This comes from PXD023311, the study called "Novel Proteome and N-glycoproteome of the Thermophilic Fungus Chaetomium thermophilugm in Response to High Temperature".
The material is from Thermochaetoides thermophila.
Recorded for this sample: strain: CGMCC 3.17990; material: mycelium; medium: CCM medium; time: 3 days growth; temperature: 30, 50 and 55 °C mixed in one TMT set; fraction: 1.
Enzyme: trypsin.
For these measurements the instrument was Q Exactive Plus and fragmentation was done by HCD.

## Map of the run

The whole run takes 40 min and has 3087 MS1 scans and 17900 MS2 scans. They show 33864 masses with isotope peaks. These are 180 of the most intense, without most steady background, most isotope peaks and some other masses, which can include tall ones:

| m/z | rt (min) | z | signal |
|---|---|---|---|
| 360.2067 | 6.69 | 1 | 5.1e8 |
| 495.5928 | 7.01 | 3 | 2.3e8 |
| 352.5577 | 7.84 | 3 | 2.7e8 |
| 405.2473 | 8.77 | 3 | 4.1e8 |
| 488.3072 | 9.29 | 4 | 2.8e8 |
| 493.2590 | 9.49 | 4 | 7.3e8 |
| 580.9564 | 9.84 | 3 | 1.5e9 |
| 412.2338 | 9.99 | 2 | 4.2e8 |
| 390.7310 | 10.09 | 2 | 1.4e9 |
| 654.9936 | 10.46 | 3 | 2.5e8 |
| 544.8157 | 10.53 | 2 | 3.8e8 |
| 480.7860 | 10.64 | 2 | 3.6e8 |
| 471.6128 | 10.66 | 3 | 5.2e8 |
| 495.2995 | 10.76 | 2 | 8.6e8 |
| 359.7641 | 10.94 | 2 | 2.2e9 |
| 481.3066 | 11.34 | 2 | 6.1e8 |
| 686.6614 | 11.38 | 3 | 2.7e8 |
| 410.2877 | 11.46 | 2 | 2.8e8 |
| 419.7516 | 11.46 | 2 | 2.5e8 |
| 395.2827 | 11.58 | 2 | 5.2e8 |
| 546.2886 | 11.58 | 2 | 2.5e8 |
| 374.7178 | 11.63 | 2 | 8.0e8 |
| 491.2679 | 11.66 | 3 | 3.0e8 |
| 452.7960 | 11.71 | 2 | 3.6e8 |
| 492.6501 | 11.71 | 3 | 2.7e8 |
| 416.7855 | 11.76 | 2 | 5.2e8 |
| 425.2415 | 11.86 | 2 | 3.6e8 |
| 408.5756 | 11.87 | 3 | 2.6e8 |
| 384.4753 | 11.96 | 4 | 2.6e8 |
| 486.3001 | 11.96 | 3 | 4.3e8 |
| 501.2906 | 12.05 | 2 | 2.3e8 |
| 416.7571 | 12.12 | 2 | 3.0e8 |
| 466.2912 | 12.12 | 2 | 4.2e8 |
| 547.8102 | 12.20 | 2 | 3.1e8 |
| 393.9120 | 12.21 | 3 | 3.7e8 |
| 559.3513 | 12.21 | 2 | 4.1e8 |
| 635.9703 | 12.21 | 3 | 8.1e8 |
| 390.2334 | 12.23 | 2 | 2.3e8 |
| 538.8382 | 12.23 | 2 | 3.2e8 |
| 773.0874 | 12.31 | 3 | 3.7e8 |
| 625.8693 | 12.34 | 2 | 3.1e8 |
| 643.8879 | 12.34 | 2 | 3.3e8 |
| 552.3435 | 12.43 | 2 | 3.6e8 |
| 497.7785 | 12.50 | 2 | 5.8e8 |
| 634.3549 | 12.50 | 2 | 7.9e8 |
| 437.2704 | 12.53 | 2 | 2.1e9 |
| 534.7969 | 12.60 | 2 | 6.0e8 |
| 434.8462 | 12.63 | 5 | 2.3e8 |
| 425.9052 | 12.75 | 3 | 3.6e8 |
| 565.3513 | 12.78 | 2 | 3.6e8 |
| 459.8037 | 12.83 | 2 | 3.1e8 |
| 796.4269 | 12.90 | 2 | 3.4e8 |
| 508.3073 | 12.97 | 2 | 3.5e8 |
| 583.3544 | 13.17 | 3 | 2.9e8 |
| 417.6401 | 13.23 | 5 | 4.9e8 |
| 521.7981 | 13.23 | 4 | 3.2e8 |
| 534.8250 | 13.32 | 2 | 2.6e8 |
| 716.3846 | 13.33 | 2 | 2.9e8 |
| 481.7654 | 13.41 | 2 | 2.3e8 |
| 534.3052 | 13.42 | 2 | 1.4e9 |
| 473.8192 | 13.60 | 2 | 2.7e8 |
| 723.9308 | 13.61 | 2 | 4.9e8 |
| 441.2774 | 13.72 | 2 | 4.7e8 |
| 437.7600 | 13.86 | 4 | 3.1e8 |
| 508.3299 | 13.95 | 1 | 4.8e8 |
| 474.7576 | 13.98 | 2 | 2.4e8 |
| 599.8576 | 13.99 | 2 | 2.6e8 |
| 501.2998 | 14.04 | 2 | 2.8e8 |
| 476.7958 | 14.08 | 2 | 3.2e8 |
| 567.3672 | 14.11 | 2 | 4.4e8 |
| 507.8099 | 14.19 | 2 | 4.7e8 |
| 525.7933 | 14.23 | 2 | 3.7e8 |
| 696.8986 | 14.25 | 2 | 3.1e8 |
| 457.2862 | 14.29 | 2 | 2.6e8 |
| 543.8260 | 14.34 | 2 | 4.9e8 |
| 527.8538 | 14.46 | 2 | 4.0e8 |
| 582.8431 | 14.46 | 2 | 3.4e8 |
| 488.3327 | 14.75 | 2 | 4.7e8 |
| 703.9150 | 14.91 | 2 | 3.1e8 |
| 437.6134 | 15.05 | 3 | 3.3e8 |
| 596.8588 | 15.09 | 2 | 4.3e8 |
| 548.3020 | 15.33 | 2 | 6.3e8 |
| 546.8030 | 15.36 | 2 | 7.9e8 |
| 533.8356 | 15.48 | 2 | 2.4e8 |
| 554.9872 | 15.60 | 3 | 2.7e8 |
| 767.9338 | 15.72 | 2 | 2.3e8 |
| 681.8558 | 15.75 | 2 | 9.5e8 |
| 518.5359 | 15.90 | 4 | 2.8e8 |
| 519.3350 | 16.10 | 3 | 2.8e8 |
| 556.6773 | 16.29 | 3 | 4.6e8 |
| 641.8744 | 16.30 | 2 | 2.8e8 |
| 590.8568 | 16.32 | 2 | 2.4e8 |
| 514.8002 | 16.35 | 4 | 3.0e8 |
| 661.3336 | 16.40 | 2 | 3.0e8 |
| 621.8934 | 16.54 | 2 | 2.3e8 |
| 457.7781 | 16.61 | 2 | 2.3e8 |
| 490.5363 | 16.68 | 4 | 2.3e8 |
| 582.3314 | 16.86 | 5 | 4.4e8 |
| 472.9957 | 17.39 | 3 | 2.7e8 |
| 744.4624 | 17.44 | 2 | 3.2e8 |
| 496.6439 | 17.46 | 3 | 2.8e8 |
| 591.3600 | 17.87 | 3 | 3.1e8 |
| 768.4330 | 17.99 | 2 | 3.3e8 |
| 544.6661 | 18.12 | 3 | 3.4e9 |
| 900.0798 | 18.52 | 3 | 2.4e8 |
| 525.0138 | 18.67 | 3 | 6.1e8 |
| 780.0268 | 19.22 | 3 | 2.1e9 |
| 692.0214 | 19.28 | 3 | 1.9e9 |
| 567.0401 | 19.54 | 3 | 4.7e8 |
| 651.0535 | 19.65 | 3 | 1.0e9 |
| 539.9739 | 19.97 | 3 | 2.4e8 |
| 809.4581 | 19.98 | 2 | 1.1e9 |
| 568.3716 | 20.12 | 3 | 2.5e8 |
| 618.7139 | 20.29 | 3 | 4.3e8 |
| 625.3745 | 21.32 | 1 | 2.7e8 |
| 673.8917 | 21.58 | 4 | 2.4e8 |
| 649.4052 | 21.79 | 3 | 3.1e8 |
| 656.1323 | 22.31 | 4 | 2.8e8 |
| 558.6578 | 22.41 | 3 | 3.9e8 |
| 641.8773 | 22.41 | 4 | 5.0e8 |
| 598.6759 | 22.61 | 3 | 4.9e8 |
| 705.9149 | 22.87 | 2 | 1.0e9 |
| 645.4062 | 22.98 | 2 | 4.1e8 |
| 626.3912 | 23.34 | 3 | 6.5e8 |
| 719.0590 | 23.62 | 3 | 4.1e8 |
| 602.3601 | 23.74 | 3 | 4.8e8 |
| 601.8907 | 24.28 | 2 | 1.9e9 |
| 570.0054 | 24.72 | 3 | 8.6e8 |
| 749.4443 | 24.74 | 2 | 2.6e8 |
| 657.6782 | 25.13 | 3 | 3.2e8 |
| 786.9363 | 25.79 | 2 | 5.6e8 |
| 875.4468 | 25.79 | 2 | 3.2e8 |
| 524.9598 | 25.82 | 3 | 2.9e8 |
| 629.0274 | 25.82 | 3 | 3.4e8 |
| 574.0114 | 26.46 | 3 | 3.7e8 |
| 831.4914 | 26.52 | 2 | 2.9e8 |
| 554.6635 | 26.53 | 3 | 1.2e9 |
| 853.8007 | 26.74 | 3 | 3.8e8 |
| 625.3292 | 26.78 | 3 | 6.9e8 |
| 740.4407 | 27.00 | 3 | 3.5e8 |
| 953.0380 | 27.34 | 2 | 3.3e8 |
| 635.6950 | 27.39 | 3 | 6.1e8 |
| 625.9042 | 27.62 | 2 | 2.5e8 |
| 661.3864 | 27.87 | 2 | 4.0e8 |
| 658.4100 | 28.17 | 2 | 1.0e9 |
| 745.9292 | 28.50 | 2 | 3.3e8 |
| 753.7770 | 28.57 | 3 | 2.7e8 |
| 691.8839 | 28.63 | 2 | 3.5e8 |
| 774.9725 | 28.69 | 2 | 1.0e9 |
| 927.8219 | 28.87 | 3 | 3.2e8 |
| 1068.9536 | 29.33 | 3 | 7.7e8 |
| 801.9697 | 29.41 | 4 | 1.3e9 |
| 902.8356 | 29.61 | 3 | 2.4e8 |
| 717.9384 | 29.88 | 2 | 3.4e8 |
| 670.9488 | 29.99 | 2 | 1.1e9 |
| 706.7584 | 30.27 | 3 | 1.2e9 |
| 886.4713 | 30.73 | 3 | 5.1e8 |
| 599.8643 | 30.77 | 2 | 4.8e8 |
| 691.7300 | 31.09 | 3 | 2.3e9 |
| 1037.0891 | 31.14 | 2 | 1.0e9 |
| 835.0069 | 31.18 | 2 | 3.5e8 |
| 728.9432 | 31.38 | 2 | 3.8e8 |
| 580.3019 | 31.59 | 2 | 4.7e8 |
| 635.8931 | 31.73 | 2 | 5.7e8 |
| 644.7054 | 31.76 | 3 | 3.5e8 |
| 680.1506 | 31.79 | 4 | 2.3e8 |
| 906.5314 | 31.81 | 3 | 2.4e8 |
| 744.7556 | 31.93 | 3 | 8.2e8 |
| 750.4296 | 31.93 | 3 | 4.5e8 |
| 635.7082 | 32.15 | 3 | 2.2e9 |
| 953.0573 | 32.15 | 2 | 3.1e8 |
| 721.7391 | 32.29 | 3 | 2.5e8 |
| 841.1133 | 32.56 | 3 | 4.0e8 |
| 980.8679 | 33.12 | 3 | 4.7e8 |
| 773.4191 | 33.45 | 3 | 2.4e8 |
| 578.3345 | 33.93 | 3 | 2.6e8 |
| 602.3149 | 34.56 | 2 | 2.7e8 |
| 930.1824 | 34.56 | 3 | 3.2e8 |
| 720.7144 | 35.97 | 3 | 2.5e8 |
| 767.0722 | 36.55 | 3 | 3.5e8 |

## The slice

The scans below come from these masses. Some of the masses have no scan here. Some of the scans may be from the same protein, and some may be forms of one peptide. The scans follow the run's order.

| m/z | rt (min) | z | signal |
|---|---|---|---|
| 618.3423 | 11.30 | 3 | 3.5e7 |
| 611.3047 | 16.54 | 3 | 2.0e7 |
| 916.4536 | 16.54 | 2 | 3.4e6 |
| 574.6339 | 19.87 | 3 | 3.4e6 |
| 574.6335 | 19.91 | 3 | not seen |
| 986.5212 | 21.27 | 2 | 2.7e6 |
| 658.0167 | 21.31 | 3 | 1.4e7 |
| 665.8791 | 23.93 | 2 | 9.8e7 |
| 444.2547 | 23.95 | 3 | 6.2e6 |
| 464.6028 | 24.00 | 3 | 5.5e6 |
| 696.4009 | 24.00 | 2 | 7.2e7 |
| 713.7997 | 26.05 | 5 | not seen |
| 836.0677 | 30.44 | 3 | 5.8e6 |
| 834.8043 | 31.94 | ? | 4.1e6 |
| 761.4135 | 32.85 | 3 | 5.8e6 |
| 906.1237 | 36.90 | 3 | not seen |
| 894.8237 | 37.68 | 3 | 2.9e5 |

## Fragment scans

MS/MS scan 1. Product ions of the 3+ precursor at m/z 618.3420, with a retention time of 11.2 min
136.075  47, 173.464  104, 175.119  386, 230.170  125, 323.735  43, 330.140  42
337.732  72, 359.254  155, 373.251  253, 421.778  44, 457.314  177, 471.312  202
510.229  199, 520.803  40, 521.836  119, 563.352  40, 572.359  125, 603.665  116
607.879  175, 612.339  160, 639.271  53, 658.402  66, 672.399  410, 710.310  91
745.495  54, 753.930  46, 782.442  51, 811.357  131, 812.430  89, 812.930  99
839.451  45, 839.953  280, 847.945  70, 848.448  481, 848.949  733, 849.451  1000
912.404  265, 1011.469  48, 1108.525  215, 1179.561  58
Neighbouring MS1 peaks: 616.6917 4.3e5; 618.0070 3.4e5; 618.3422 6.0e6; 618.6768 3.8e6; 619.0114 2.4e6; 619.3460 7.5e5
Peptide: [+229.1629]-SK[+229.1629]APVTTAEYGDR
How sure: near certain
Labelled peaks:
y1 175.119
y4 510.229
y5 639.271
y6 710.310
y7 811.357
y8 912.404
y9 1011.469
y10 1108.525
y11 1179.561
b2++ 337.732
b3 745.495
b3++ 373.251
b4++ 421.778
b5++ 471.312
b6++ 521.836
b7++ 572.359
b8++ 607.879
b9++ 672.399
b10++ 753.930
b11++ 782.442
b12++ 839.953
y3-NH3 330.140
b7-H2O++ 563.352
precursor-H2O+++ 612.339
imm. Y 136.075
intact tag 230.170

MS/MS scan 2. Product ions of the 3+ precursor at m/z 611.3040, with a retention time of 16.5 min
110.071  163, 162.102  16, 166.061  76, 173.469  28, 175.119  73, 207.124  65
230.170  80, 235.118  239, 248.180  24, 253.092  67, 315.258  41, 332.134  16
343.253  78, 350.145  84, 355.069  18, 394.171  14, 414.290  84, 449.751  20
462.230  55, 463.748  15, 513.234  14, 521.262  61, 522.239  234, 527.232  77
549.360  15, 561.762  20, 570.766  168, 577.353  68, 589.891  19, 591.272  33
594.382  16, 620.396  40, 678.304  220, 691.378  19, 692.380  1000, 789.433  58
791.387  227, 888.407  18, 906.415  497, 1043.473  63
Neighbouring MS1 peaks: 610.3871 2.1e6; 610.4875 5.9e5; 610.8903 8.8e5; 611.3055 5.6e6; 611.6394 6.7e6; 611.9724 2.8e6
Peptide: [+229.1629]-IAYDPHDISESAER
How sure: near certain
Labelled peaks:
y1 175.119
y4 462.230
y5 591.272
y6 678.304
y7 791.387
y8 906.415
y9 1043.473
y9++ 522.239
y10++ 570.766
b1 343.253
b2 414.290
b3 577.353
b4 692.380
b5 789.433
b6++ 463.748
b7++ 521.262
y8-H2O 888.407
y9-H2O++ 513.234
y10-H2O++ 561.762
a1 315.258
a3 549.360
int(PH-CO) 207.124
int(PH) 235.118
int(HD) 253.092
int(DPH) 350.145
imm. H 110.071
intact tag 230.170

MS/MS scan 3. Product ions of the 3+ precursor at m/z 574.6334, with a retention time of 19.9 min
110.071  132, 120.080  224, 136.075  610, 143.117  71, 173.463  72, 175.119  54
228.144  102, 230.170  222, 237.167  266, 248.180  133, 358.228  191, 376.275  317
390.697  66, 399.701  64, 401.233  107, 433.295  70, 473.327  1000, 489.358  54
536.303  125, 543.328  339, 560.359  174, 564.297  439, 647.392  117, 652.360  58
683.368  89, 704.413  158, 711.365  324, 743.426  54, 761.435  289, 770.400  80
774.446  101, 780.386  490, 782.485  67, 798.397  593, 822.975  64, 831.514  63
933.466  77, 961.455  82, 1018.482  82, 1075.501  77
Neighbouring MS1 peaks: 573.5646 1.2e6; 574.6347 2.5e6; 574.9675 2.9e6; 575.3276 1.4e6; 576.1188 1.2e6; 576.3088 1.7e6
Peptide: [+229.1629]-GNYFSYGGSSPK[+229.1629]
How sure: near certain
Labelled peaks:
y1 376.275
y2 473.327
y2++ 237.167
y3 560.359
y4 647.392
y5 704.413
y6 761.435
b2 401.233
b3 564.297
b4 711.365
b5 798.397
b6 961.455
b7 1018.482
b8 1075.501
y3-NH3 543.328
y6-H2O 743.426
b5-H2O 780.386
a3 536.303
a4 683.368
a5 770.400
a6 933.466
imm. F 120.080
imm. Y 136.075
intact tag 230.170

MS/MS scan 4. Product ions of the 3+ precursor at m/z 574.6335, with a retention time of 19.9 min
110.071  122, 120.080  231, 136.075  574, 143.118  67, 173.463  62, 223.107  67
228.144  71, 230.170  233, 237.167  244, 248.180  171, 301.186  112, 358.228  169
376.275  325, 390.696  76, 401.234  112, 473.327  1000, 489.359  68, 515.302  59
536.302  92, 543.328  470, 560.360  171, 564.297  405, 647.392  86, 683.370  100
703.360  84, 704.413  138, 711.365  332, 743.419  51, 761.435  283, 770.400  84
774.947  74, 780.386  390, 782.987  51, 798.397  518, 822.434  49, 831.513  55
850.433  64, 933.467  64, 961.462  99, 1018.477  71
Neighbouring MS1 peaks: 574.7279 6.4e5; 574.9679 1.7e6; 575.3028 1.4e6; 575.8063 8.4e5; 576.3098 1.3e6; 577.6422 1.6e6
The same precursor as scan 3 and at about the same time. Recurring here: that scan's b7, y1, y2, y2++, y3, y4, y5 and y6.
Peptide: [+229.1629]-GNYFSYGGSSPK[+229.1629]
How sure: near certain
Labelled peaks:
y1 376.275
y2 473.327
y2++ 237.167
y3 560.360
y4 647.392
y5 704.413
y6 761.435
b2 401.234
b3 564.297
b4 711.365
b5 798.397
b6 961.462
b7 1018.477
y3-NH3 543.328
y6-H2O 743.419
b5-H2O 780.386
a3 536.302
a4 683.370
a5 770.400
a6 933.467
imm. F 120.080
imm. Y 136.075
intact tag 230.170

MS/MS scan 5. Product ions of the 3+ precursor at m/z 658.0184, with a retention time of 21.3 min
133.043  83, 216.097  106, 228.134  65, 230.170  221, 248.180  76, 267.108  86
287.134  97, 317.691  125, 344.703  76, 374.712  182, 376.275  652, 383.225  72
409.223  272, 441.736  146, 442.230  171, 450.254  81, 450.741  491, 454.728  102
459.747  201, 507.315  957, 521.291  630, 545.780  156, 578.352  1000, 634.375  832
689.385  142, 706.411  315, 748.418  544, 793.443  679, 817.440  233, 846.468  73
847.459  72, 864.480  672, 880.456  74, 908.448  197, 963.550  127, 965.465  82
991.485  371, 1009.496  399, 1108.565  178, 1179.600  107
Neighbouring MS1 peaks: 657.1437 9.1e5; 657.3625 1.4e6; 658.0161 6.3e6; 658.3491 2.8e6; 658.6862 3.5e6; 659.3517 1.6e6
Peptide: [+229.1629]-GYALNC[+57.0215]TVASQAMK[+229.1629]
How sure: near certain
Labelled peaks:
y1 376.275
y2 507.315
y3 578.352
y4 706.411
y5 793.443
y6 864.480
y7 963.550
b2 450.254
b3 521.291
b4 634.375
b5 748.418
b6 908.448
b7 1009.496
b8 1108.565
b9 1179.600
y4-NH3 689.385
y6-H2O 846.468
y6-NH3 847.459
b7-H2O 991.485
a6 880.456
int(SQ) 216.097
int(LN) 228.134
int(ASQ) 287.134
imm. C(cam) 133.043
intact tag 230.170

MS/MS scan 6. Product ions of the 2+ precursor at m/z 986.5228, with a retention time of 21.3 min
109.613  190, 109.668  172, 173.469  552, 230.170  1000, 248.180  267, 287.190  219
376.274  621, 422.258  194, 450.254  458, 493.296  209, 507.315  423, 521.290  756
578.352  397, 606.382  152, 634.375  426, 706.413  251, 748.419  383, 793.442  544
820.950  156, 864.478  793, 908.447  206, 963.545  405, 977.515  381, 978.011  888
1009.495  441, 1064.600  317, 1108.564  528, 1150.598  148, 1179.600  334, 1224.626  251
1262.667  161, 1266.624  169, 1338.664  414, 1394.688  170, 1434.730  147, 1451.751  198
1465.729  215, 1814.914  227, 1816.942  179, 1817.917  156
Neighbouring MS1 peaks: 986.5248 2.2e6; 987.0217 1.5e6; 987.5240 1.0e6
The same neutral mass as scan 5, at another charge and at about the same time. The peaks in common include that scan's b9, y1, y2, y3, y4, y5, y6 and y7.
Peptide: [+229.1629]-GYALNC[+57.0215]TVASQAMK[+229.1629]
How sure: near certain
Labelled peaks:
y1 376.274
y2 507.315
y3 578.352
y4 706.413
y5 793.442
y6 864.478
y7 963.545
y8 1064.600
y9 1224.626
y10 1338.664
y11 1451.751
b1 287.190
b2 450.254
b3 521.290
b4 634.375
b5 748.419
b6 908.447
b7 1009.495
b8 1108.564
b9 1179.600
b10 1266.624
b11 1394.688
b12 1465.729
y11-NH3 1434.730
a2 422.258
a3 493.296
a4 606.382
precursor-H2O++ 977.515
precursor-NH3++ 978.011
intact tag 230.170

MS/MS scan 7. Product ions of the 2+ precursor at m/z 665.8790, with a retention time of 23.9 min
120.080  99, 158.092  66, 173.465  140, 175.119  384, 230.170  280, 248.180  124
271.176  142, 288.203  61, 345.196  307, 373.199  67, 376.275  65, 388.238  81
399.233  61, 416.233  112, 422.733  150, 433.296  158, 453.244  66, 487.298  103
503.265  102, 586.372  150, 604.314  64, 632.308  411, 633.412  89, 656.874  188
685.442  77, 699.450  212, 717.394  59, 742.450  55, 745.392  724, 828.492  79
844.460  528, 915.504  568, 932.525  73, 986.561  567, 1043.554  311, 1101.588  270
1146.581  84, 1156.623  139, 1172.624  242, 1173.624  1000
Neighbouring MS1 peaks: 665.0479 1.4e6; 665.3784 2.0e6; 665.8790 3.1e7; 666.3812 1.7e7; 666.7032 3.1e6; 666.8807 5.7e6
Peptide: [+229.1629]-DASELVAQLR
How sure: near certain
Labelled peaks:
y1 175.119
y2 288.203
y4 487.298
y6 699.450
y7 828.492
y9 986.561
b1 345.196
b2 416.233
b3 503.265
b4 632.308
b5 745.392
b6 844.460
b7 915.504
b8 1043.554
y1-NH3 158.092
y2-NH3 271.176
y3-NH3 399.233
a2 388.238
a4 604.314
a5 717.394
precursor-H2O++ 656.874
intact tag 230.170

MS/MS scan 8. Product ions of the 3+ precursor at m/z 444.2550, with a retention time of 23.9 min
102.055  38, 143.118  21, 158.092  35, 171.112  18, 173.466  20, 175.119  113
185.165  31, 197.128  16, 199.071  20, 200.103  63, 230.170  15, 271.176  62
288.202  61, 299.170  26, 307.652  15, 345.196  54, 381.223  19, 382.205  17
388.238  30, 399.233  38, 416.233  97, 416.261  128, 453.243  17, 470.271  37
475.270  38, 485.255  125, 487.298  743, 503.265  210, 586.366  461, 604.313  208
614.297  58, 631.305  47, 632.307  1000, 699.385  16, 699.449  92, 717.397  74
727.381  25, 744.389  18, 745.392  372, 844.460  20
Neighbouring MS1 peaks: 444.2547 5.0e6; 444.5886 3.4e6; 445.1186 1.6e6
Same neutral mass as scan 7, in a different charge state and at about the same time. Recurring here: that scan's b3, b4, b5, b6, y1, y2, y4 and y6.
Peptide: [+229.1629]-DASELVAQLR
How sure: near certain
Labelled peaks:
y1 175.119
y2 288.202
y3 416.261
y4 487.298
y5 586.366
y6 699.449
b1 345.196
b2 416.233
b3 503.265
b4 632.307
b5 745.392
b6 844.460
y1-NH3 158.092
y2-NH3 271.176
y3-NH3 399.233
y4-NH3 470.271
b3-H2O 485.255
b4-H2O 614.297
b5-H2O 727.381
a2 388.238
a3 475.270
a4 604.313
a5 717.397
int(VA-CO) 143.118
int(VA) 171.112
int(AQ) 200.103
int(VAQ) 299.170
imm. E 102.055
intact tag 230.170

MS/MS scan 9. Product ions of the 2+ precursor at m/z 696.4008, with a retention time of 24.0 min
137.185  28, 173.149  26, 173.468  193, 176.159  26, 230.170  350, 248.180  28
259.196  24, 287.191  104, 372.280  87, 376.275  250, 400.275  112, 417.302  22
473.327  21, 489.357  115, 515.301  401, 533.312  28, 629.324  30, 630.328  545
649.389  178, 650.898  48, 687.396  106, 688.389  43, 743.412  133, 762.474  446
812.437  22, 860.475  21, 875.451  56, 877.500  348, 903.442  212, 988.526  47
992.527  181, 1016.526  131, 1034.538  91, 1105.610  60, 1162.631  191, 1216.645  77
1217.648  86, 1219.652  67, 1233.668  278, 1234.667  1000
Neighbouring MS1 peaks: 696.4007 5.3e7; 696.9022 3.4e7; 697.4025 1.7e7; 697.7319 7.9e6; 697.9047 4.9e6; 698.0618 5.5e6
Peptide: [+229.1629]-GIDDLC[+57.0215]LK[+229.1629]
How sure: near certain
Labelled peaks:
y1 376.275
y2 489.357
y3 649.389
y4 762.474
y5 877.500
y6 992.527
y7 1105.610
b1 287.191
b2 400.275
b3 515.301
b4 630.328
b5 743.412
b6 903.442
b7 1016.526
y5-NH3 860.475
a1 259.196
a2 372.280
a6 875.451
a7 988.526
precursor-H2O++ 687.396
intact tag 230.170

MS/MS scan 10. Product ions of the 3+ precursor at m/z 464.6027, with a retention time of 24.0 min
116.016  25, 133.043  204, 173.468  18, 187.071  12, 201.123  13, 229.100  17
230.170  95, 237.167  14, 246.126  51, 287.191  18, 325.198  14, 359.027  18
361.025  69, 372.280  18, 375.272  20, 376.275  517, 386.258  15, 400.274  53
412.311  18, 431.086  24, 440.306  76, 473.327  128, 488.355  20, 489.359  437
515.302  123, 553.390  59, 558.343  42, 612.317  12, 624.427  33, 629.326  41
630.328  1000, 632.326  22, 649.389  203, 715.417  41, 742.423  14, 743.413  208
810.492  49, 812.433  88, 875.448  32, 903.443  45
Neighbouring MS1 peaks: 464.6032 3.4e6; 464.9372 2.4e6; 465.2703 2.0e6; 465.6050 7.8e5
The same neutral mass as scan 9, at another charge and at about the same time. The peaks in common include scan 9's b2, b3, b4, b5, b6, y1, y2 and y3.
Peptide: [+229.1629]-GIDDLC[+57.0215]LK[+229.1629]
How sure: near certain
Labelled peaks:
y1 376.275
y2 489.359
y3 649.389
y3++ 325.198
b1 287.191
b2 400.274
b3 515.302
b4 630.328
b5 743.413
b6 903.443
b4-H2O 612.317
a2 372.280
a5 715.417
a6 875.448
imm. C(cam) 133.043
intact tag 230.170

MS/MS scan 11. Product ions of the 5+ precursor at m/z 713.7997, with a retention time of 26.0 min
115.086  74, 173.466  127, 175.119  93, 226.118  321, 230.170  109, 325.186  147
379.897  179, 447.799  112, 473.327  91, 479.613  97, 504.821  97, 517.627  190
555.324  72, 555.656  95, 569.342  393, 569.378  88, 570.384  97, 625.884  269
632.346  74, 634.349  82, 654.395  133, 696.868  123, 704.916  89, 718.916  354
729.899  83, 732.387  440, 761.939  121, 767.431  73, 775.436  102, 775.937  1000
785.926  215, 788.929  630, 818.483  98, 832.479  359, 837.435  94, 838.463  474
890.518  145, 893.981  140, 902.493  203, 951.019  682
Peptide: [+229.1629]-K[+229.1629]AVHNEIGENLPQVIAEEVNK[+229.1629]YPER picked at isotope +1
How sure: near certain
Labelled peaks:
y1 175.119
y8++ 632.346
y9++ 696.868
y10++ 732.387
y11++ 788.929
y12++ 838.463
y13++ 902.493
y14++ 951.019
y14+++ 634.349
b4++ 447.799
b5++ 504.821
b6++ 569.342
b6+++ 379.897
b7++ 625.884
b8++ 654.395
b9++ 718.916
b9+++ 479.613
b10++ 775.937
b10+++ 517.627
b11++ 832.479
b11+++ 555.324
y13-NH3++ 893.981
b10-NH3++ 767.431
int(PQ) 226.118
int(NLP) 325.186
intact tag 230.170
b11+++ iso1 555.656

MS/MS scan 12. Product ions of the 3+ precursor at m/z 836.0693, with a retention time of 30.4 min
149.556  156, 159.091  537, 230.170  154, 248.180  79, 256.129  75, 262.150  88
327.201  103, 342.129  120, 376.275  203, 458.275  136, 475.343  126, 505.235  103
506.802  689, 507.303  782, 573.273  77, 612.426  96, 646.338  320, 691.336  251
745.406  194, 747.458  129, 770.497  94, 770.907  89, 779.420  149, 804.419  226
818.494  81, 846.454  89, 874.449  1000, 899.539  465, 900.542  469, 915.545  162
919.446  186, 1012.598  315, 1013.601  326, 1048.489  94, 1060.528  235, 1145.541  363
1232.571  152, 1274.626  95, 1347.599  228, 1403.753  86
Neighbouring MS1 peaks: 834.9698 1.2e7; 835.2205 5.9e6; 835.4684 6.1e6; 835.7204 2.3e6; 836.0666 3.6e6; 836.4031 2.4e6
Peptide: [+229.1629]-FGPDVEWVDSPEDLSVNESR
How sure: near certain
Labelled peaks:
y2 262.150
y4 505.235
y6 691.336
y7 804.419
y8 919.446
y9 1048.489
y10 1145.541
y10++ 573.273
y11 1232.571
y12 1347.599
b4 646.338
b5 745.406
b6 874.449
b7 1060.528
b9 1274.626
a6 846.454
int(PED) 342.129
imm. W 159.091
intact tag 230.170

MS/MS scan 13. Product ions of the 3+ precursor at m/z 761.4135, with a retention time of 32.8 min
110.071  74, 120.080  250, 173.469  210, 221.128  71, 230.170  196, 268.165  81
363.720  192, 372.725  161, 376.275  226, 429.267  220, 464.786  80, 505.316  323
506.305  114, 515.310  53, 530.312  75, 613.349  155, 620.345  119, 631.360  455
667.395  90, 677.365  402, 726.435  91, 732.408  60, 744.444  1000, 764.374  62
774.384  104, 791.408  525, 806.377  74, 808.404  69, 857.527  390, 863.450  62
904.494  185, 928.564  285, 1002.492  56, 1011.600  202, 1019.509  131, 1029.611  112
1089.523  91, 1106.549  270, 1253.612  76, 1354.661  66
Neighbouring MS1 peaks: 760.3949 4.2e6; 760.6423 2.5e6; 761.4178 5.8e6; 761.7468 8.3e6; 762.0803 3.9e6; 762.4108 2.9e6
Peptide: [+229.1629]-ATGATLLATFSDLNGDEK[+229.1629]
How sure: near certain
Labelled peaks:
y1 376.275
y2 505.316
y3 620.345
y4 677.365
y5 791.408
y6 904.494
y7 1019.509
y8 1106.549
y9 1253.612
y10 1354.661
b4 530.312
b5 631.360
b6 744.444
b7 857.527
b8 928.564
b9 1029.611
y5-NH3 774.384
y7-NH3 1002.492
y8-NH3 1089.523
b5-H2O 613.349
b6-H2O 726.435
b9-H2O 1011.600
imm. F 120.080
intact tag 230.170

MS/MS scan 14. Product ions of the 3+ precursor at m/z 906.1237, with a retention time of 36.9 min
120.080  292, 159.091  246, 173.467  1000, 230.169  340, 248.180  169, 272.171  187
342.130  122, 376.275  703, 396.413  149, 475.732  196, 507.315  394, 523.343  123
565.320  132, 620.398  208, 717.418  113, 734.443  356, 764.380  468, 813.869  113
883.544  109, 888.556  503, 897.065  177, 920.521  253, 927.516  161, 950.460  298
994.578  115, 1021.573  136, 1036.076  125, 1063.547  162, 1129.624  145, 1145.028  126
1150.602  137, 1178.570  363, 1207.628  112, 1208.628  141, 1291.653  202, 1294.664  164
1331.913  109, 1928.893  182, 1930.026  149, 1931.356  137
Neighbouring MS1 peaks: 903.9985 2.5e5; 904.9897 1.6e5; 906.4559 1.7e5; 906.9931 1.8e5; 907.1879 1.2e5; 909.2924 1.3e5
Peptide: [+229.1629]-M[+15.9949]SVSNWIDLMSGETWNLMK[+229.1629]
How sure: near certain
Labelled peaks:
y1 376.275
y2 507.315
y3 620.398
y4 734.443
y5 920.521
y6 1021.573
y7 1150.602
y8 1207.628
y9 1294.664
b5 764.380
b6 950.460
b7 1063.547
b8 1178.570
b9 1291.653
y4-NH3 717.418
imm. W 159.091
intact tag 230.169
y8 iso1 1208.628

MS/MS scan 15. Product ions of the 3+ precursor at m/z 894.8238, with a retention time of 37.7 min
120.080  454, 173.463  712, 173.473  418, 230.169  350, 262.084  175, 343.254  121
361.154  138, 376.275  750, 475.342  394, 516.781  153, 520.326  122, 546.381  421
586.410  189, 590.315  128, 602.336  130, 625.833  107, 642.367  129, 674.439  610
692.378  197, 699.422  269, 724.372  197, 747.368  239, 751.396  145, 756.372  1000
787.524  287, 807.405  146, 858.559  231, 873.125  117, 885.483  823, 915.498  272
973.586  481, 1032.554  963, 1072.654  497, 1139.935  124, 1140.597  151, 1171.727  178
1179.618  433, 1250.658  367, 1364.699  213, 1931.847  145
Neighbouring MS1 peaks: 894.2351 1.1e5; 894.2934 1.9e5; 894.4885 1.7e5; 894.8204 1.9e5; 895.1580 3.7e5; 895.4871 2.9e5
Peptide: [+229.1629]-IIGADADFFANM[+15.9949]VVDAIQAVK[+229.1629]
How sure: near certain
Labelled peaks:
y1 376.275
y2 475.342
y3 546.381
y4 674.439
y5 787.524
y6 858.559
y7 973.586
y8 1072.654
y9 1171.727
b1 343.254
b5 699.422
b7 885.483
b8 1032.554
b9 1179.618
b10 1250.658
b11 1364.699
int(NM[+15.9949]) 262.084
int(NM[+15.9949]V) 361.154
imm. F 120.080
intact tag 230.169

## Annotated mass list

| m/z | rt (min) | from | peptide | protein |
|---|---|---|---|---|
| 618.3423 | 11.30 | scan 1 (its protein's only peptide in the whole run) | [+229.1629]-SK[+229.1629]APVTTAEYGDR | Glycogen [starch] synthase (G0S7Q3) (rests on one peptide) |
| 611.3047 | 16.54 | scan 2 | [+229.1629]-IAYDPHDISESAER | Vacuolar protein sorting-associated protein 74 (G0S2I8) |
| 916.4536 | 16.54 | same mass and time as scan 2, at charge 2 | [+229.1629]-IAYDPHDISESAER | Vacuolar protein sorting-associated protein 74 (G0S2I8) |
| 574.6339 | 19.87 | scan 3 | [+229.1629]-GNYFSYGGSSPK[+229.1629] | L-2-hydroxyglutarate dehydrogenase, mitochondrial (G0S5V5) |
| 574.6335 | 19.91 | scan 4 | [+229.1629]-GNYFSYGGSSPK[+229.1629] | L-2-hydroxyglutarate dehydrogenase, mitochondrial (G0S5V5) |
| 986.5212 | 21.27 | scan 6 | [+229.1629]-GYALNC[+57.0215]TVASQAMK[+229.1629] | T-complex protein 1 subunit alpha (G0S7A2) |
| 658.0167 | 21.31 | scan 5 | [+229.1629]-GYALNC[+57.0215]TVASQAMK[+229.1629] | T-complex protein 1 subunit alpha (G0S7A2) |
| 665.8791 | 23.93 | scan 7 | [+229.1629]-DASELVAQLR | T-complex protein 1 subunit alpha (G0S7A2) |
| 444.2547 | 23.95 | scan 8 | [+229.1629]-DASELVAQLR | T-complex protein 1 subunit alpha (G0S7A2) |
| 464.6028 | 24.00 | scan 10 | [+229.1629]-GIDDLC[+57.0215]LK[+229.1629] | T-complex protein 1 subunit alpha (G0S7A2) |
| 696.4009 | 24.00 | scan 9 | [+229.1629]-GIDDLC[+57.0215]LK[+229.1629] | T-complex protein 1 subunit alpha (G0S7A2) |
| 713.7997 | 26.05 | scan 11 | [+229.1629]-K[+229.1629]AVHNEIGENLPQVIAEEVNK[+229.1629]YPER picked at isotope +1 | Vacuolar protein sorting-associated protein 74 (G0S2I8) |
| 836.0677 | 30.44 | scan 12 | [+229.1629]-FGPDVEWVDSPEDLSVNESR | L-2-hydroxyglutarate dehydrogenase, mitochondrial (G0S5V5) |
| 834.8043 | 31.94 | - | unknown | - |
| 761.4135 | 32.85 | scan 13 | [+229.1629]-ATGATLLATFSDLNGDEK[+229.1629] | T-complex protein 1 subunit alpha (G0S7A2) |
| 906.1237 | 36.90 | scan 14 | [+229.1629]-M[+15.9949]SVSNWIDLMSGETWNLMK[+229.1629] | Vacuolar protein sorting-associated protein 74 (G0S2I8) |
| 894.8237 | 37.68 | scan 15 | [+229.1629]-IIGADADFFANM[+15.9949]VVDAIQAVK[+229.1629] | T-complex protein 1 subunit alpha (G0S7A2) |

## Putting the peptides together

- Scans 2, 11 and 14: 3 peptides of Vacuolar protein sorting-associated protein 74 (CTHT_0017380, G0S2I8, Chaetomium thermophilum). These scans cover residues 54-67, 160-178 and 305-329 of its 350 residues.
- Scans 3, 4 and 12: 2 peptides of L-2-hydroxyglutarate dehydrogenase, mitochondrial (CTHT_0033760, G0S5V5, Chaetomium thermophilum). These scans cover residues 302-313 and 343-362 of its 446 residues.
- Scans 5, 6, 7, 8, 9, 10, 13 and 15: 5 peptides of T-complex protein 1 subunit alpha (CTHT_0036130, G0S7A2, Chaetomium thermophilum). These scans cover residues 168-188, 221-234, 299-306, 330-347 and 467-476 of its 566 residues.